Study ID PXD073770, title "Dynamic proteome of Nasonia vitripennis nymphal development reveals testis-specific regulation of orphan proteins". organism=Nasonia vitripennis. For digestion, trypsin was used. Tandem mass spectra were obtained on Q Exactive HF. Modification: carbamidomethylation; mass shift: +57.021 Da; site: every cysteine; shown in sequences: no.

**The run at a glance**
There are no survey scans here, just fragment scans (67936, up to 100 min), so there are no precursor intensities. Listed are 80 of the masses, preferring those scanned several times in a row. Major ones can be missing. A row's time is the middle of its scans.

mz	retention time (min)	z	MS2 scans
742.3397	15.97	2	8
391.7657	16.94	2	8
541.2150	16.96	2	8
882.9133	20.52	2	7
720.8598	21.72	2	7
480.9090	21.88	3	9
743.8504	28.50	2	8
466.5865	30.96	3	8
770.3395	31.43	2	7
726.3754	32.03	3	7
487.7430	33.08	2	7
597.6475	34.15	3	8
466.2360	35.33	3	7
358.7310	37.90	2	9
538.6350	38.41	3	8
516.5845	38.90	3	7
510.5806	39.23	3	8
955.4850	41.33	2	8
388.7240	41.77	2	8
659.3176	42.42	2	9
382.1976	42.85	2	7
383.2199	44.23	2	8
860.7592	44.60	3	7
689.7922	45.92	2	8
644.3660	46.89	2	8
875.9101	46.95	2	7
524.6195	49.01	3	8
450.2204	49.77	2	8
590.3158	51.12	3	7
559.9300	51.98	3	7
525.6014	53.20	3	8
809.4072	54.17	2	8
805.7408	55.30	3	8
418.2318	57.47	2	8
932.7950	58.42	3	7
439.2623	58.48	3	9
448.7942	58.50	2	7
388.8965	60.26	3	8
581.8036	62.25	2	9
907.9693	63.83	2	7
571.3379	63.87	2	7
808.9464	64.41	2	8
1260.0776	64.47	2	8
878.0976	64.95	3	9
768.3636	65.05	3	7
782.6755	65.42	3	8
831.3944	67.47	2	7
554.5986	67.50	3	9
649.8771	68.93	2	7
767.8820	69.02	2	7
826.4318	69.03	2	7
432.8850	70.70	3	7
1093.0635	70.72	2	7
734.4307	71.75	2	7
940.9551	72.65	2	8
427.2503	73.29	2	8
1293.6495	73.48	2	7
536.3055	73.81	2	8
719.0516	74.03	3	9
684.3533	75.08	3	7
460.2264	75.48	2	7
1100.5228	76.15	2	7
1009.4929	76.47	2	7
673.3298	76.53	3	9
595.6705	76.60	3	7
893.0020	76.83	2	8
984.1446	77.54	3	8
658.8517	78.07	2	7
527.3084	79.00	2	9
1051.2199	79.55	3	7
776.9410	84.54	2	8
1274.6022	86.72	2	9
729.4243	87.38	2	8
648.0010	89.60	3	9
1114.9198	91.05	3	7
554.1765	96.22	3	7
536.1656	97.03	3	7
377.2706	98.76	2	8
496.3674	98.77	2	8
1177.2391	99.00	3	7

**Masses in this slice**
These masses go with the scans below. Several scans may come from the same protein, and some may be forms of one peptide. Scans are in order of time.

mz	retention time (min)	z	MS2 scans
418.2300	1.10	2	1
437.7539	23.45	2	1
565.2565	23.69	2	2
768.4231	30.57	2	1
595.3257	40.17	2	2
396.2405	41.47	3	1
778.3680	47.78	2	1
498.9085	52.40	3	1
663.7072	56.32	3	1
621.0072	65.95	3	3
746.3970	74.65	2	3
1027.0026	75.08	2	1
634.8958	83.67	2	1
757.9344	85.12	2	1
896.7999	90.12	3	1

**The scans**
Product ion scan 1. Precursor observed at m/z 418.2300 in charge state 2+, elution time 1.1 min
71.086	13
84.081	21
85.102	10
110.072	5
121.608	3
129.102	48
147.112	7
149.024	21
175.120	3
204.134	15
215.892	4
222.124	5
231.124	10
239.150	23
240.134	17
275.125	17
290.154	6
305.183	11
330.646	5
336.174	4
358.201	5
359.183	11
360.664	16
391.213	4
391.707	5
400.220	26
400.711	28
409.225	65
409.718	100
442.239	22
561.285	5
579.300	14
What it could be:
  QKHHTGK	0.90
From: T-complex protein 1 subunit eta (A0A7M6UCQ1)
Peak annotations: 409.718 is parent-NH3++, 409.225 is parent-H2O++, 129.102 is y1-H2O, 239.150 is b2-H2O, 442.239 is y4, 84.081 is imm. K-NH3, 275.125 is internal-HH, 240.134 is b2-NH3, 204.134 is y2, 579.300 is y5, 305.183 is y3, 147.112 is y1, 290.154 is y5++, 110.072 is imm. H, 561.285 is y5-H2O, 336.174 is b6-H2O++

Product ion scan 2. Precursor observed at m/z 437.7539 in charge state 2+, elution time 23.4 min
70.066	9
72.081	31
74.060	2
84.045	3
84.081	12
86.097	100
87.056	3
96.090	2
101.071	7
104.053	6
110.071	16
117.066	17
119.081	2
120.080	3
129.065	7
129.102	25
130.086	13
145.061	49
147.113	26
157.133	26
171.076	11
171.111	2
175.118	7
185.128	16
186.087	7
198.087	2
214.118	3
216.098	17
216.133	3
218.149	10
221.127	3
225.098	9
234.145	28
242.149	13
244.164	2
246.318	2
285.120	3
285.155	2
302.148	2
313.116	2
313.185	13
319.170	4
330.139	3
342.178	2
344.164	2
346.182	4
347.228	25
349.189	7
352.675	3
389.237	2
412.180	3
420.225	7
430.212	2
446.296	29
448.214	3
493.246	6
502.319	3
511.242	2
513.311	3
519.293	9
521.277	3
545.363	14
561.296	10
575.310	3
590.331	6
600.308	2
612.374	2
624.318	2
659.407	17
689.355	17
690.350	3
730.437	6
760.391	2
What it could be:
  SGANVVLSK	0.99
From: T-complex protein 1 subunit eta (A0A7M6UCQ1)
Peak annotations: 86.097 is imm. L/I, 145.061 is b2, 72.081 is imm. V, 446.296 is y4, 234.145 is y2, 147.113 is y1, 129.102 is y1-H2O, 347.228 is y3, 117.066 is a2, 216.098 is b3, 659.407 is y6, 545.363 is y5, 130.086 is y1-NH3, 84.081 is imm. K-NH3, 101.071 is internal-GA-CO, 186.087 is internal-AN, 129.065 is internal-GA, 214.118 is internal-NV, 330.139 is b4, 216.133 is y2-H2O, 412.180 is b5-NH3, 87.056 is imm. N, 285.155 is internal-ANV, 342.178 is internal-GANV, 198.087 is b3-H2O, 313.116 is b4-NH3, 302.148 is a4
Probably co-isolated: LAGALESGR, charge 2, m/z 437.24; its peaks: 175.118 is y1, 185.128 is b2, 242.149 is b3, 313.185 is b4, 319.170 is y3, 448.214 is y4, 561.296 is y5, 689.355 is y7, 760.391 is y8

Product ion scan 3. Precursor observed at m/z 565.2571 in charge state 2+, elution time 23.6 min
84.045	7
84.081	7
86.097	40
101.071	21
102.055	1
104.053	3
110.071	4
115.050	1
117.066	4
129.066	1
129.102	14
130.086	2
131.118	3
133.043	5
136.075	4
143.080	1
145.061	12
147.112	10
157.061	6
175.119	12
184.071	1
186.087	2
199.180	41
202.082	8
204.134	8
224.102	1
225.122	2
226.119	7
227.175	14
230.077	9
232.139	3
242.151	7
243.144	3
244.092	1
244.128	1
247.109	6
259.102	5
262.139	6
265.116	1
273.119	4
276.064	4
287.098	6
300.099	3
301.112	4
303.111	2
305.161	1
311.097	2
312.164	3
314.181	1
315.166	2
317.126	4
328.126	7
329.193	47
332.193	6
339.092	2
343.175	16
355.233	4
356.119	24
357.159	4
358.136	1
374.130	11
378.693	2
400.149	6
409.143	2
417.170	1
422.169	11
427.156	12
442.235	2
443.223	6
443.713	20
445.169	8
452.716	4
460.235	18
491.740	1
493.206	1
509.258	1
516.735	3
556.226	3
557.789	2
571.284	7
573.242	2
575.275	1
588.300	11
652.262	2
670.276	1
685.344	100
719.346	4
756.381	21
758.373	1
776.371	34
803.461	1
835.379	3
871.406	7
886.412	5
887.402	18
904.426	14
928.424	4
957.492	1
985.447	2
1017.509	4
What it could be:
  SGGGDAPQMPGR	0.99
From: T-complex protein 1 subunit eta (A0A7M6UCQ1)
Peak annotations: 685.344 is y6, 329.193 is y3, 356.119 is b5-H2O, 756.381 is y7, 101.071 is imm. Q, 460.235 is y4, 343.175 is y6++, 427.156 is b6-H2O, 145.061 is b2, 175.119 is y1, 374.130 is b5, 230.077 is internal-GGD, 445.169 is b6, 202.082 is b3, 871.406 is y8, 84.045 is imm. Q-NH3, 226.119 is internal-PQ, 287.098 is internal-GGGD, 259.102 is b4, 117.066 is a2, 928.424 is y9, 357.159 is internal-PQM, 301.112 is internal-GGDA, 232.139 is y2, 312.164 is y3-NH3, 104.053 is imm. M, 378.693 is y7++, 985.447 is y10, 652.262 is b8-H2O, 244.092 is internal-GDA, 417.170 is a6, 184.071 is b3-H2O, 670.276 is b8, 115.050 is internal-GG

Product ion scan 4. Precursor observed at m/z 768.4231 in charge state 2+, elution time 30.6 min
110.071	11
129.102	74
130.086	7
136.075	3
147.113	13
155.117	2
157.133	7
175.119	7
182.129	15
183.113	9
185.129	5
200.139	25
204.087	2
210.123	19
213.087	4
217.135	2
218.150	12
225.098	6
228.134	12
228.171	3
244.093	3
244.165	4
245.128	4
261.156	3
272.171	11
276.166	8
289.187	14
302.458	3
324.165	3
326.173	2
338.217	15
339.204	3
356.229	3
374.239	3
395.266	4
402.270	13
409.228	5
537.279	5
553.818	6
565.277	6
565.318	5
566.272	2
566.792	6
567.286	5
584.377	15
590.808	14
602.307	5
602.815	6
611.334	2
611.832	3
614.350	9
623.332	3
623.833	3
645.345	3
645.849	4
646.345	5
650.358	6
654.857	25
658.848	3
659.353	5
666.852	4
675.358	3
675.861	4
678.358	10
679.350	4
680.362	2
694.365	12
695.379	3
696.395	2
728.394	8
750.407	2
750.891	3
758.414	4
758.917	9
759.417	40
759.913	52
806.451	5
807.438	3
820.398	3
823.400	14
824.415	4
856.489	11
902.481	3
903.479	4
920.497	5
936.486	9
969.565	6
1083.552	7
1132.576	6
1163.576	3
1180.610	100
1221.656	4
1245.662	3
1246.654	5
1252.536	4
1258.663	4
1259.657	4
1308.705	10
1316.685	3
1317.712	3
What it could be:
  QVKPFIEEGVHPR	0.99
From: T-complex protein 1 subunit eta (A0A7M6UCQ1)
Peak annotations: 1180.610 is y10, 759.913 is parent-NH3++, 759.417 is parent-H2O++, 200.139 is a2, 654.857 is y11++, 210.123 is b2-H2O, 338.217 is b3-H2O, 823.400 is y7, 590.808 is y10++, 694.365 is y6, 228.134 is b2, 272.171 is y2, 110.071 is imm. H, 1308.705 is y11, 936.486 is y8, 1083.552 is y9, 175.119 is y1, 565.318 is y5, 1246.654 is b11-H2O, 409.228 is y3, 646.345 is y11-NH3++, 245.128 is internal-PF, 645.849 is y11-H2O++, 1163.576 is y10-NH3, 623.833 is b11-H2O++, 339.204 is b3-NH3, 695.379 is y12-H2O++, 356.229 is b3, 228.171 is internal-VK, 217.135 is internal-PF-CO
Probably co-isolated: ALQDHLKNPDIAAK, charge 2, m/z 767.42; its peaks: 147.113 is y1, 185.129 is b2, 218.150 is y2, 289.187 is y3, 402.270 is y4, 614.350 is y6, 678.358 is b6, 728.394 is y7, 806.451 is b7, 856.489 is y8, 920.497 is b8, 969.565 is y9, 1132.576 is b10, 1221.656 is y11, 1245.662 is b11, 1316.685 is b12

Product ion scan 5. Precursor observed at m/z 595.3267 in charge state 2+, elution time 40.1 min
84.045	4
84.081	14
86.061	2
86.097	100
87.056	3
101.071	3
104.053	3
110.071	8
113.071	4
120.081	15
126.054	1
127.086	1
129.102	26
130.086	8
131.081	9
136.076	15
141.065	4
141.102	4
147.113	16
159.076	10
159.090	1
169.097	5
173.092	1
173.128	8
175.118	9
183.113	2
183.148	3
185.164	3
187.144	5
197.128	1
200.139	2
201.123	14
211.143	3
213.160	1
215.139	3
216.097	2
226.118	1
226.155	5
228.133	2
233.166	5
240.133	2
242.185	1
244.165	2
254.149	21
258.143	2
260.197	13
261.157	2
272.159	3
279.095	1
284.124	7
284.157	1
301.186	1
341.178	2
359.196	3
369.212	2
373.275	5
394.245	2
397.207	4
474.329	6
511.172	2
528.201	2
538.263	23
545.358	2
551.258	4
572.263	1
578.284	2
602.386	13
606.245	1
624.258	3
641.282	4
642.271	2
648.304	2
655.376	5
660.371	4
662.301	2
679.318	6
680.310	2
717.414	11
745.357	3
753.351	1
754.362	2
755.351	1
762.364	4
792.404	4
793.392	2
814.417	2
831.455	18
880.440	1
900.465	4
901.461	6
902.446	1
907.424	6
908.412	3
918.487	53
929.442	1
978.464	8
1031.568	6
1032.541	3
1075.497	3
What it could be:
  GTISNDGATILK	0.99
From: T-complex protein 1 subunit eta (A0A7M6UCQ1)
Peak annotations: 86.097 is imm. L/I, 918.487 is y9, 129.102 is y1-H2O, 254.149 is b3-H2O, 831.455 is y8, 147.113 is y1, 84.081 is imm. K-NH3, 201.123 is internal-IS, 602.386 is y6, 260.197 is y2, 717.414 is y7, 159.076 is b2, 131.081 is a2, 173.128 is internal-IS-CO, 130.086 is y1-NH3, 1031.568 is y10, 474.329 is y4, 901.461 is y9-NH3, 187.144 is internal-TI-CO, 141.065 is b2-H2O, 359.196 is b4, 215.139 is internal-TI, 87.056 is imm. N, 272.159 is b3, 341.178 is b4-H2O, 244.165 is a3, 183.113 is internal-IS-H2O, 173.092 is internal-AT, 242.185 is y2-H2O, 197.128 is internal-TI-H2O

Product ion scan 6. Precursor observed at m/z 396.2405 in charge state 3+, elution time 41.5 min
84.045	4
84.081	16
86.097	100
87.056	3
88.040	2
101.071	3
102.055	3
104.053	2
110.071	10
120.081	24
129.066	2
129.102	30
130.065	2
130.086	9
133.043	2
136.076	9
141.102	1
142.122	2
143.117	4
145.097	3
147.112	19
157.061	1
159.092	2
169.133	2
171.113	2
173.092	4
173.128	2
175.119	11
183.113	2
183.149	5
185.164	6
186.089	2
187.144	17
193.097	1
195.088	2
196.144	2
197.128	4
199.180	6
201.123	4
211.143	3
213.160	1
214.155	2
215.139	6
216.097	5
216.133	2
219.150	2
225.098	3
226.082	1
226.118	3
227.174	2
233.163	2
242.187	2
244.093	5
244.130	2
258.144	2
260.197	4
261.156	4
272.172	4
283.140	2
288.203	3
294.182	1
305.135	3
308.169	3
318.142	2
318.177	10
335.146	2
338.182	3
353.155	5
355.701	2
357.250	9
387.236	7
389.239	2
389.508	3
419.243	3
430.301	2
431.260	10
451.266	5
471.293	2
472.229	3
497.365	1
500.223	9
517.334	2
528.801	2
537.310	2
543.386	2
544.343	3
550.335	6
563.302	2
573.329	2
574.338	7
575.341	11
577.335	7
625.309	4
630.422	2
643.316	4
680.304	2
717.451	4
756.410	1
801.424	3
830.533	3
What it could be:
  INELSIKIEK	0.99
From: T-complex protein 1 subunit eta (A0A7M6UCQ1)
Peak annotations: 86.097 is imm. L/I, 129.102 is y1-H2O, 147.112 is y1, 84.081 is imm. K-NH3, 130.086 is y1-NH3, 717.451 is y6, 84.045 is imm. E-H2O, 830.533 is y7, 102.055 is imm. E, 87.056 is imm. N, 528.801 is y9-NH3++, 537.310 is y9++, 517.334 is y4, 630.422 is y5, 258.144 is y2-H2O, 389.239 is y3
Probably co-isolated: HSQFIGYPIK, charge 3, m/z 397.22; its peaks: 225.098 is b2, 260.197 is y2, 353.155 is b3, 357.250 is y3, 500.223 is b4, 577.335 is y5

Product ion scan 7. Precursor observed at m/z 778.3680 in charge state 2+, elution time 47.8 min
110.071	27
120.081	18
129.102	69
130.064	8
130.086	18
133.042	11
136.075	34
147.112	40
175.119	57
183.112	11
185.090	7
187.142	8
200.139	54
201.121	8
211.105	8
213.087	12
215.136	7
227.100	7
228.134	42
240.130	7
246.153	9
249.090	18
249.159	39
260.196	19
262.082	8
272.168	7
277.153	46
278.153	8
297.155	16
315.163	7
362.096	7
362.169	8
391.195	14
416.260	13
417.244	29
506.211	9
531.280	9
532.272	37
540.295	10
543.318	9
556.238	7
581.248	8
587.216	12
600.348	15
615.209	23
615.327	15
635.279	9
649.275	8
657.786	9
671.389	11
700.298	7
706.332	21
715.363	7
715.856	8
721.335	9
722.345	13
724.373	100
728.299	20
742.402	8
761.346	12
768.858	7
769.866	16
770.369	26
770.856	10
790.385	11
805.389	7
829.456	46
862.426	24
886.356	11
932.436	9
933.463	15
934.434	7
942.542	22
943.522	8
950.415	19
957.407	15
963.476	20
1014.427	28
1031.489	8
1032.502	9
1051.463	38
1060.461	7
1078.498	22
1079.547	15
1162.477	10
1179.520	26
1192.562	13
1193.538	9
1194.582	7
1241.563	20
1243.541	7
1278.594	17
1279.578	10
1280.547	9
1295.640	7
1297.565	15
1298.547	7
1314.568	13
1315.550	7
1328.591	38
What it could be:
  NLSYDTGVTVDTDR	0.99
From: K Homology domain-containing protein (A0A7M7IQX8)
Peak annotations: 175.119 is y1, 200.139 is a2, 228.134 is b2, 1328.591 is y12, 136.075 is imm. Y, 770.369 is parent-NH3++ iso1, 862.426 is y8, 1078.498 is y10, 706.332 is y6, 1241.563 is y11, 963.476 is y9, 297.155 is b3-H2O, 769.866 is parent-NH3++, 391.195 is y3, 721.335 is y13++, 1032.502 is b10-H2O, 506.211 is y4, 211.105 is b2-NH3, 805.389 is y7, 315.163 is b3
Probably co-isolated: CTTDHISAAGPWLK, charge 2, m/z 778.88; its peaks: 147.112 is y1, 260.196 is y2, 600.348 is y5, 671.389 is y6, 728.299 is b6, 829.456 is y8, 942.542 is y9, 957.407 is b9, 1014.427 is b10, 1297.565 is b12

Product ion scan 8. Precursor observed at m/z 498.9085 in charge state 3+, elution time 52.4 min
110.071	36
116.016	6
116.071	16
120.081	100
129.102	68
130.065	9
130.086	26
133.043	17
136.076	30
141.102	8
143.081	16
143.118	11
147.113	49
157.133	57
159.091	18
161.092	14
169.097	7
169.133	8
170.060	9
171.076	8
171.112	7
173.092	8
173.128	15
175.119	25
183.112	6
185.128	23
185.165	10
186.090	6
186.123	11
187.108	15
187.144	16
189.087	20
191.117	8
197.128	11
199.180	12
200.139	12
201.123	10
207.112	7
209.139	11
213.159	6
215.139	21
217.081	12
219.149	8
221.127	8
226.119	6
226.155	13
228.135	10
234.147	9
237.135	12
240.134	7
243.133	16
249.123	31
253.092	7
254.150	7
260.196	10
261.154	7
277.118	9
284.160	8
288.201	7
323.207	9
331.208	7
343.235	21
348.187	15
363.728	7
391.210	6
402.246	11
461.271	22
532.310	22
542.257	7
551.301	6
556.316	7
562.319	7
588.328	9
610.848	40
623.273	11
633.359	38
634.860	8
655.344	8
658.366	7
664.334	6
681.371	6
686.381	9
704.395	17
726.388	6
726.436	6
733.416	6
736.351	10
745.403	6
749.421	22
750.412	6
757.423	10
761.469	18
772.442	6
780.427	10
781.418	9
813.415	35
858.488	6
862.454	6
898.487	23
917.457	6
What it could be:
  STLEECAATALNSK	0.99
From: T-complex protein 1 subunit eta (A0A7M6UCQ1)
Peak annotations: 129.102 is y1-H2O, 147.113 is y1, 633.359 is y6, 130.086 is y1-NH3, 532.310 is y5, 461.271 is y4, 189.087 is b2, 704.395 is y7, 133.043 is imm. C(cam), 348.187 is y3, 161.092 is a2, 757.423 is y8-H2O, 234.147 is y2, 686.381 is y7-H2O, 171.076 is b2-H2O, 284.160 is b3-H2O, 917.457 is y9-H2O

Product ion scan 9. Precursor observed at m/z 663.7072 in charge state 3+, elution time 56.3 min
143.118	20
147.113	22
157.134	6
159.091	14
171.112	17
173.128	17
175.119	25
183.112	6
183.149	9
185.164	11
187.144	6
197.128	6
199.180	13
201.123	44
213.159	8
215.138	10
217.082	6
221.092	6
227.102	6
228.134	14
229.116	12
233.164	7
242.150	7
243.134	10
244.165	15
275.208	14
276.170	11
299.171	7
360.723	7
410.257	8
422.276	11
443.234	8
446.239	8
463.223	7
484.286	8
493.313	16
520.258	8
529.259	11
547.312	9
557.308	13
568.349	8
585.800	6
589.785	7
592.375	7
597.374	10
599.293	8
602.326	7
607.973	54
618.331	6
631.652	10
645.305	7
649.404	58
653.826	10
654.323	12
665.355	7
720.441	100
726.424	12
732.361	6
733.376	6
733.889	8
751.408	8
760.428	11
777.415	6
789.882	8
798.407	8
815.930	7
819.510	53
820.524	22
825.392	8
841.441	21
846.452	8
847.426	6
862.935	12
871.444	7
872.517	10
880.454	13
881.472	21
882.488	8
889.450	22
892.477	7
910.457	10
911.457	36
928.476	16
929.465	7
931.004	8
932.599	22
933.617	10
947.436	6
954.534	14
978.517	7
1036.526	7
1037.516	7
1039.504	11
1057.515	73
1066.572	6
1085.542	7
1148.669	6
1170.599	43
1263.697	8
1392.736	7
What it could be:
  KVAGGALEDSELVAGVAFKK	0.99
From: T-complex protein 1 subunit eta (A0A7M6UCQ1)
Peak annotations: 720.441 is y7, 1057.515 is b11, 649.404 is y6, 819.510 is y8, 1170.599 is b12, 911.457 is b10-NH3, 147.113 is y1, 932.599 is y9, 881.472 is y18++, 841.441 is b9, 143.118 is internal-VA-CO, 171.112 is internal-VA, 928.476 is b10, 493.313 is y4, 228.134 is internal-VAG, 275.208 is y2, 1039.504 is b11-H2O, 276.170 is internal-FK, 422.276 is y3, 185.164 is internal-LV-CO, 529.259 is b11++, 597.374 is b7, 215.138 is internal-LE-CO, 243.134 is internal-LE, 910.457 is b10-H2O, 213.159 is internal-LV, 520.258 is b11-H2O++, 484.286 is b6, 1263.697 is y12, 410.257 is y8++, 931.004 is y19++, 360.723 is y7++, 592.375 is y5, 1392.736 is y13, 299.171 is internal-GGAL, 242.150 is internal-GAL, 585.800 is b12++, 217.082 is internal-SE, 1148.669 is y11

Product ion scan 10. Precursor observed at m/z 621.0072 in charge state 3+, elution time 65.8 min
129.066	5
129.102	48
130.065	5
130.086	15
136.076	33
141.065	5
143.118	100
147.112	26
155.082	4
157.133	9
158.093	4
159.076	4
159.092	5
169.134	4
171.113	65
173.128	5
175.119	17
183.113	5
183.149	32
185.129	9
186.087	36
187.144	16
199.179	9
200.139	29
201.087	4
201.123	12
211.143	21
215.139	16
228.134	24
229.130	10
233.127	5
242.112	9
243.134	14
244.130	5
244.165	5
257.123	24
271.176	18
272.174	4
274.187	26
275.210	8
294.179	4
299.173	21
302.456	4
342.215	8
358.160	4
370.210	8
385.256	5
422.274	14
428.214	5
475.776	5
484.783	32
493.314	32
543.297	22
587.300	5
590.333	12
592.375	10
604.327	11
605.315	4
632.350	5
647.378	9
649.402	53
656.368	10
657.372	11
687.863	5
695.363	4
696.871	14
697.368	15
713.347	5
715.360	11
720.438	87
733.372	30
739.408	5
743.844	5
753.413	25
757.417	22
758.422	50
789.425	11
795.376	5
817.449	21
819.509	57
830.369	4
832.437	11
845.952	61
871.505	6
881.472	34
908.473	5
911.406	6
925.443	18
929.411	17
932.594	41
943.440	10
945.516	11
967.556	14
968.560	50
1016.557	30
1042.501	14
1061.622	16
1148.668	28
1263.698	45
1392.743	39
Relative to scan 9, this peptide measures about 128.10 Da lighter. Shared peaks include scan 9's y6, y7, y8, y9, y11, y12, y13 and y18++. Moved by the same mass: that scan's b9 to 713.347 (b8 here), b11 to 929.411 (b10 here), b12 to 1042.501 (b11 here).
What it could be:
  VAGGALEDSELVAGVAFKK	0.99
From: T-complex protein 1 subunit eta (A0A7M6UCQ1)
Peak annotations: 143.118 is a2, 720.438 is y7, 171.113 is b2, 845.952 is y17++, 819.509 is y8, 649.402 is y6, 129.102 is y1-H2O, 1263.698 is y12, 932.594 is y9, 1392.743 is y13, 186.087 is internal-AGG, 881.472 is y18++, 493.314 is y4, 200.139 is a3, 1148.668 is y11, 147.112 is y1, 753.413 is y14++, 228.134 is b3, 257.123 is internal-AGGA, 817.449 is y16++, 299.173 is internal-GGAL, 929.411 is b10, 1061.622 is y10, 215.139 is internal-LE-CO, 130.086 is y1-NH3, 697.368 is y13++ iso1, 422.274 is y3, 243.134 is internal-LE, 696.871 is y13++, 1042.501 is b11, 592.375 is y5, 157.133 is internal-AL-CO, 185.129 is internal-AL, 275.210 is y2, 911.406 is b10-H2O, 632.350 is y12++, 713.347 is b8, 129.066 is internal-AG, 687.863 is y13-H2O++, 358.160 is internal-LED

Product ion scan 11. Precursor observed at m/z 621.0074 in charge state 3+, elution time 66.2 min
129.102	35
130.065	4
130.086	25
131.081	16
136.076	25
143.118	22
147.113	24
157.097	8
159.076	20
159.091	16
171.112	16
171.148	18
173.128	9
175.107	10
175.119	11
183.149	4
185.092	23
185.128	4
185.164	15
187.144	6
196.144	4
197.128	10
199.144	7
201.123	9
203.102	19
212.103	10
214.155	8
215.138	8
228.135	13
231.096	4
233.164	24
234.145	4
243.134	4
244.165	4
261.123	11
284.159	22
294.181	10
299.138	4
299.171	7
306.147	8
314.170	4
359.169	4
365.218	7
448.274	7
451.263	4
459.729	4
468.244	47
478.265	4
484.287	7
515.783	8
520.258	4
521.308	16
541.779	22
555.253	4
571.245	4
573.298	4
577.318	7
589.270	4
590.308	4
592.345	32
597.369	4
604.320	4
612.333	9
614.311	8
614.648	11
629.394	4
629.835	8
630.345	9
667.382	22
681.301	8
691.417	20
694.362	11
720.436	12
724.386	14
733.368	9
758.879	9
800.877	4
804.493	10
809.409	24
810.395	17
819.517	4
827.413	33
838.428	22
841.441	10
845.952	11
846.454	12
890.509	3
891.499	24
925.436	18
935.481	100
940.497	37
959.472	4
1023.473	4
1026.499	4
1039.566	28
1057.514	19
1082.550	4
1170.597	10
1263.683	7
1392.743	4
Compared with scan 9, the neutral mass is about 128.10 Da lighter. Shared peaks include scan 9's b6, b7, b9, b11, b12 and y1. Shifted by that mass: that scan's y3 to 294.181 (y2 here), y4 to 365.218 (y3 here), y6 to 521.308 (y5 here), y7 to 592.345 (y6 here), y8 to 691.417 (y7 here).
What it could be:
  KVAGGALEDSELVAGVAFK	0.99
From: T-complex protein 1 subunit eta (A0A7M6UCQ1)
Peak annotations: 129.102 is y1-H2O, 592.345 is y6, 130.086 is y1-NH3, 147.113 is y1, 691.417 is y7, 1057.514 is b11, 521.308 is y5, 804.493 is y8, 1170.597 is b12, 841.441 is b9, 294.181 is y2, 484.287 is b6, 365.218 is y3, 597.369 is b7, 520.258 is b11-H2O++

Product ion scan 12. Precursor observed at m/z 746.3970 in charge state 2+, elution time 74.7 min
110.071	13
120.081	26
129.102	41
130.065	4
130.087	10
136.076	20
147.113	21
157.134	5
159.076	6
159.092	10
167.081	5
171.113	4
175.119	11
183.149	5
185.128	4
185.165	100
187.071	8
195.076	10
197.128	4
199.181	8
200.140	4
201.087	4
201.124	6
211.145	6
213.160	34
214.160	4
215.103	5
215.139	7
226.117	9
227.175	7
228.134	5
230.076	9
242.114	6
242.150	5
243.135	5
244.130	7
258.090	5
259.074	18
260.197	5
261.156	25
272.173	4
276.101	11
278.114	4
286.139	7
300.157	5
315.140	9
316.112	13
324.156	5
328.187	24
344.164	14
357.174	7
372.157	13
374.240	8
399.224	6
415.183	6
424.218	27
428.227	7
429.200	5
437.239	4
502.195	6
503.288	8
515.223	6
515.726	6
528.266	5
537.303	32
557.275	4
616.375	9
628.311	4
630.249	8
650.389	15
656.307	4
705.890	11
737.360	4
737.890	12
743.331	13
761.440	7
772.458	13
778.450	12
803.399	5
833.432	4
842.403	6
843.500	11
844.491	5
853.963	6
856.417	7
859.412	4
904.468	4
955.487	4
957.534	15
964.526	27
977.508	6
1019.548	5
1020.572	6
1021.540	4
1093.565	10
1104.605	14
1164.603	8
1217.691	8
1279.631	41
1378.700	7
What it could be:
  IVDAEWQILYNK	0.99
From: T-complex protein 1 subunit eta (A0A7M6UCQ1)
Peak annotations: 185.165 is a2, 129.102 is y1-H2O, 1279.631 is y10, 213.160 is b2, 537.303 is y4, 424.218 is y3, 964.526 is y7, 261.156 is y2, 328.187 is b3, 147.113 is y1, 136.076 is imm. Y, 650.389 is y5, 316.112 is internal-DAE, 778.450 is y6, 130.087 is y1-NH3, 1093.565 is y8, 159.092 is imm. W, 1164.603 is y9, 187.071 is internal-DA, 199.181 is internal-IL-CO, 1378.700 is y11, 286.139 is internal-VDA, 428.227 is internal-WQI, 244.130 is y2-NH3, 227.175 is internal-IL, 842.403 is b7, 415.183 is internal-VDAE, 502.195 is internal-DAEW, 399.224 is b4, 159.076 is internal-DA-CO, 515.223 is internal-AEWQ, 242.150 is internal-QI, 528.266 is b5, 215.103 is internal-VD, 214.160 is b2 iso1, 955.487 is b8, 278.114 is internal-YN, 557.275 is internal-EWQI, 201.087 is internal-AE

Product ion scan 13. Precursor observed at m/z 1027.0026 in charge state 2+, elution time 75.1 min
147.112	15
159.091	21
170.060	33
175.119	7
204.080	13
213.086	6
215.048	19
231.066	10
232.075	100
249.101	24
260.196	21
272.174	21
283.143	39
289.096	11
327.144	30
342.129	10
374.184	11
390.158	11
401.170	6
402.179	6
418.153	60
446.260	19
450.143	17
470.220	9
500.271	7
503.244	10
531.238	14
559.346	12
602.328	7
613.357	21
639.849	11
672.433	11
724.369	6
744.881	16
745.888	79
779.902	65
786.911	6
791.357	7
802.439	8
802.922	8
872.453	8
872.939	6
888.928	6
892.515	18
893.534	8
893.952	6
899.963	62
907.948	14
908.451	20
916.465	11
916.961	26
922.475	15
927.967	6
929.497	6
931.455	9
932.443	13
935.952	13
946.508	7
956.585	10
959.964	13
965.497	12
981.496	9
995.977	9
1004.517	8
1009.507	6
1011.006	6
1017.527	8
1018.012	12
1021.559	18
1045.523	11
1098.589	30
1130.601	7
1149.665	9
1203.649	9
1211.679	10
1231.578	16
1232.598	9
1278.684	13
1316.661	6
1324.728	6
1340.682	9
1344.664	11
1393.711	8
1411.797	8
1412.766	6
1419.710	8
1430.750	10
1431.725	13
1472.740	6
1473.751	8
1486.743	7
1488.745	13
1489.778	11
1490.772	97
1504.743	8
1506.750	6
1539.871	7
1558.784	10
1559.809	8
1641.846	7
What it could be: none found

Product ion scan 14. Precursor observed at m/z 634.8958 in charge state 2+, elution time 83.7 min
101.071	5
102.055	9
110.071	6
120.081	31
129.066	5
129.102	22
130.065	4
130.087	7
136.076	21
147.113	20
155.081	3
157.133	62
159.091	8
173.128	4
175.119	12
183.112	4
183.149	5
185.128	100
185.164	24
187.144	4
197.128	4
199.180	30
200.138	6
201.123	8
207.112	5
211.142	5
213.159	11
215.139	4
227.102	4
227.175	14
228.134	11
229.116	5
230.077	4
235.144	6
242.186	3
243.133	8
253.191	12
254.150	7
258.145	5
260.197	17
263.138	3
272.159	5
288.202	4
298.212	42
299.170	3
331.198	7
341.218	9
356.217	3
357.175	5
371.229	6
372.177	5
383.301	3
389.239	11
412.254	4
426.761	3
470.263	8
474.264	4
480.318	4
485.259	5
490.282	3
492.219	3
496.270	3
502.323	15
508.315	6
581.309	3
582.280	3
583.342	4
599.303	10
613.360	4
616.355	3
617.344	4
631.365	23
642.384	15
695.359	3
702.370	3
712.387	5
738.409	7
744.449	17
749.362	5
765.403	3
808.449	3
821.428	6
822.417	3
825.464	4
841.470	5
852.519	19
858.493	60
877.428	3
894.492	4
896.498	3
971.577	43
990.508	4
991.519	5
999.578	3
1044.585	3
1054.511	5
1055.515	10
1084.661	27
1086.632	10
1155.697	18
What it could be:
  IALLNIELELK	0.99
From: T-complex protein 1 subunit eta (A0A7M6UCQ1)
Peak annotations: 185.128 is b2, 157.133 is a2, 858.493 is y7, 971.577 is y8, 298.212 is b3, 199.180 is internal-LL-CO, 1084.661 is y9, 631.365 is y5, 129.102 is y1-H2O, 147.113 is y1, 1155.697 is y10, 744.449 is y6, 260.197 is y2, 502.323 is y4, 227.175 is internal-LL, 228.134 is internal-LN, 389.239 is y3, 102.055 is imm. E, 341.218 is internal-LLN, 470.263 is internal-LNIE, 243.133 is internal-IE, 130.087 is y1-NH3, 371.229 is y3-H2O, 200.138 is internal-LN-CO, 508.315 is b5-NH3, 357.175 is internal-NIE, 841.470 is y7-NH3, 372.177 is internal-ELE, 485.259 is internal-IELE, 215.139 is internal-IE-CO, 613.360 is y5-H2O, 412.254 is internal-ALLN, 356.217 is internal-IEL, 242.186 is y2-H2O

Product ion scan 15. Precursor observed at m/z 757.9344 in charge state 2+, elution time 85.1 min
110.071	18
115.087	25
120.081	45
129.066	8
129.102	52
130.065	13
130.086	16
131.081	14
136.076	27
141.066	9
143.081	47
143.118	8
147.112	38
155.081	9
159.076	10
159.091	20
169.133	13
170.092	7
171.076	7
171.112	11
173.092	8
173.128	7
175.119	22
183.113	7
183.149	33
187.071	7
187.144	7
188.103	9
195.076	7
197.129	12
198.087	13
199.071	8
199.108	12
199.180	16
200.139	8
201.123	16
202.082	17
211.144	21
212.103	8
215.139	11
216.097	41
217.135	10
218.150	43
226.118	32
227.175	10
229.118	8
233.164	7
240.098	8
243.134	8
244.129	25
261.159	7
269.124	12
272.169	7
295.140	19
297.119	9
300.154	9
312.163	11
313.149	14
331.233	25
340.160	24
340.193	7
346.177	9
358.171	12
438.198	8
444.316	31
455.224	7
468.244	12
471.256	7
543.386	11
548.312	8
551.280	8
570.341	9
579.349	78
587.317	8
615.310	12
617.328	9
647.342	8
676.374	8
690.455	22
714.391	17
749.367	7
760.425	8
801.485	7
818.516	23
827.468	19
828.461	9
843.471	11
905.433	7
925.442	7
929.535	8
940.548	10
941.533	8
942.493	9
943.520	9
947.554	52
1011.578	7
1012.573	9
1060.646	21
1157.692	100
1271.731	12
What it could be:
  AATNPLEQFVLLAK	0.99
From: PCI domain-containing protein (100115735, A0A7M7LV30)
Peak annotations: 1157.692 is y10, 579.349 is y10++, 129.102 is y1-H2O, 947.554 is y8, 143.081 is b2, 120.081 is imm. F, 218.150 is y2, 216.097 is internal-TN, 147.112 is y1, 183.149 is internal-PL-CO, 226.118 is b3-H2O, 444.316 is y4, 331.233 is y3, 115.087 is a2, 244.129 is b3, 340.160 is b4-H2O, 818.516 is y7, 690.455 is y6, 1060.646 is y9, 211.144 is internal-PL, 295.140 is internal-TNP-H2O, 201.123 is y2-NH3, 130.086 is y1-NH3, 199.180 is internal-LL-CO, 313.149 is internal-TNP, 198.087 is internal-TN-H2O, 615.310 is internal-PLEQF, 468.244 is internal-PLEQ, 1271.731 is y11, 358.171 is b4, 543.386 is y5, 215.139 is internal-LE-CO, 227.175 is internal-LL, 570.341 is y10-H2O++, 188.103 is internal-TN-CO, 155.081 is internal-AT-H2O, 200.139 is y2-H2O, 173.092 is internal-AT, 212.103 is internal-NP, 551.280 is b6-NH3, 243.134 is internal-LE, 438.198 is b5-NH3, 455.224 is b5, 801.485 is y7-NH3

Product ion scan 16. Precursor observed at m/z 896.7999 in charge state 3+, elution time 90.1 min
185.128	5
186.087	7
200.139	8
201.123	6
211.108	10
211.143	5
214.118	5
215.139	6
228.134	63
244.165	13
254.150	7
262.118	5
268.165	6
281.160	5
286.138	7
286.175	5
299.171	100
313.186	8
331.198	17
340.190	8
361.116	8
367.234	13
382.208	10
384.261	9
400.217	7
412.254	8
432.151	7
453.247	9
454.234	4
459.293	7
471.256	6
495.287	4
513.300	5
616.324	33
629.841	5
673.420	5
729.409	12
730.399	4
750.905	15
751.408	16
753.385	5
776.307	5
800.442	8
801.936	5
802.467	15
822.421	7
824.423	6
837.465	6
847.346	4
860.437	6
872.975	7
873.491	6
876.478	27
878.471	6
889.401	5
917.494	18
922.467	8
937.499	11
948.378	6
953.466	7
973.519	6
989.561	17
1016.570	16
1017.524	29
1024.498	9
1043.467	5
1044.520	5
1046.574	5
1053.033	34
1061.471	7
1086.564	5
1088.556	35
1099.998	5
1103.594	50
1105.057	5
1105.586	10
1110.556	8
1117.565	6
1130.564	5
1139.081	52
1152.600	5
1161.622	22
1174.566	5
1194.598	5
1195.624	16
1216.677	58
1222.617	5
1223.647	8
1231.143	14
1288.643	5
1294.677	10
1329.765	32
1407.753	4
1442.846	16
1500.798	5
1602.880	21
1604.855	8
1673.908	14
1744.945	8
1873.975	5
What it could be:
  INALTAACEAACLILSVDETIKSPK	0.99
From: T-complex protein 1 subunit eta (A0A7M6UCQ1)
Peak annotations: 299.171 is b3, 228.134 is b2, 1216.677 is y11, 1139.081 is y21++, 1103.594 is y10, 1088.556 is y20++, 1053.033 is y19++, 1329.765 is y12, 1017.524 is y18++, 1602.880 is y14, 917.494 is y8, 331.198 is y3, 1442.846 is y13, 1195.624 is y22++, 1016.570 is y9, 802.467 is y7, 1231.143 is y23++, 1673.908 is y15, 244.165 is y2, 937.499 is y17++, 211.108 is b2-NH3, 384.261 is a4, 200.139 is a2, 412.254 is b4, 1744.945 is y16, 313.186 is y3-H2O, 361.116 is internal-ACE, 186.087 is internal-NA, 400.217 is internal-NALT, 432.151 is internal-AACE, 459.293 is y4, 872.975 is y16++, 268.165 is internal-ALT-H2O, 201.123 is internal-LS, 215.139 is internal-LT, 837.465 is y15++, 1130.564 is y21-NH3++, 1222.617 is y23-NH3++, 286.175 is internal-ALT, 1086.564 is y10-NH3, 801.936 is y14++, 185.128 is internal-AL, 513.300 is b5, 673.420 is y6, 1044.520 is y19-NH3++, 281.160 is b3-H2O, 1873.975 is y17, 495.287 is b5-H2O
Probably co-isolated: AQLVVIAHDVDPIEVVLFLPALCR, charge 3, m/z 896.51; its peaks: 616.324 is y5, 729.409 is y6, 876.478 is y7, 989.561 is y8, 1161.622 is b11, 1500.798 is b14

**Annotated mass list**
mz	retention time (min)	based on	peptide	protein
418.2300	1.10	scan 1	QKHHTGK	T-complex protein 1 subunit eta (A0A7M6UCQ1)
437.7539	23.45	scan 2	SGANVVLSK	T-complex protein 1 subunit eta (A0A7M6UCQ1)
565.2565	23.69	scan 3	SGGGDAPQMPGR	T-complex protein 1 subunit eta (A0A7M6UCQ1)
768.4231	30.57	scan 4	QVKPFIEEGVHPR	T-complex protein 1 subunit eta (A0A7M6UCQ1)
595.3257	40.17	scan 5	GTISNDGATILK	T-complex protein 1 subunit eta (A0A7M6UCQ1)
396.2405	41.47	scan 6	INELSIKIEK	T-complex protein 1 subunit eta (A0A7M6UCQ1)
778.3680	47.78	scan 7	NLSYDTGVTVDTDR	K Homology domain-containing protein (A0A7M7IQX8)
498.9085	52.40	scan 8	STLEECAATALNSK	T-complex protein 1 subunit eta (A0A7M6UCQ1)
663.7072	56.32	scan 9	KVAGGALEDSELVAGVAFKK	T-complex protein 1 subunit eta (A0A7M6UCQ1)
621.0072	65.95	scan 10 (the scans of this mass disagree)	VAGGALEDSELVAGVAFKK	T-complex protein 1 subunit eta (A0A7M6UCQ1)
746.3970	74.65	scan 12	IVDAEWQILYNK	T-complex protein 1 subunit eta (A0A7M6UCQ1)
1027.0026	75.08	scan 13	unknown	-
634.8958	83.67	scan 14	IALLNIELELK	T-complex protein 1 subunit eta (A0A7M6UCQ1)
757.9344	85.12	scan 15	AATNPLEQFVLLAK	PCI domain-containing protein (A0A7M7LV30)
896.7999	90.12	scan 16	INALTAACEAACLILSVDETIKSPK	T-complex protein 1 subunit eta (A0A7M6UCQ1)

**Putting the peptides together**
- Scans 1, 2, 3, 4, 5, 6, 8, 9, 10, 11, 12, 14 and 16: 13 peptides of T-complex protein 1 subunit eta (A0A7M6UCQ1). These scans cover residues 55-66, 106-118, 135-144, 152-165, 198-217, 236-246, 265-276, 283-291, 465-471 and 499-535 of its 541 residues.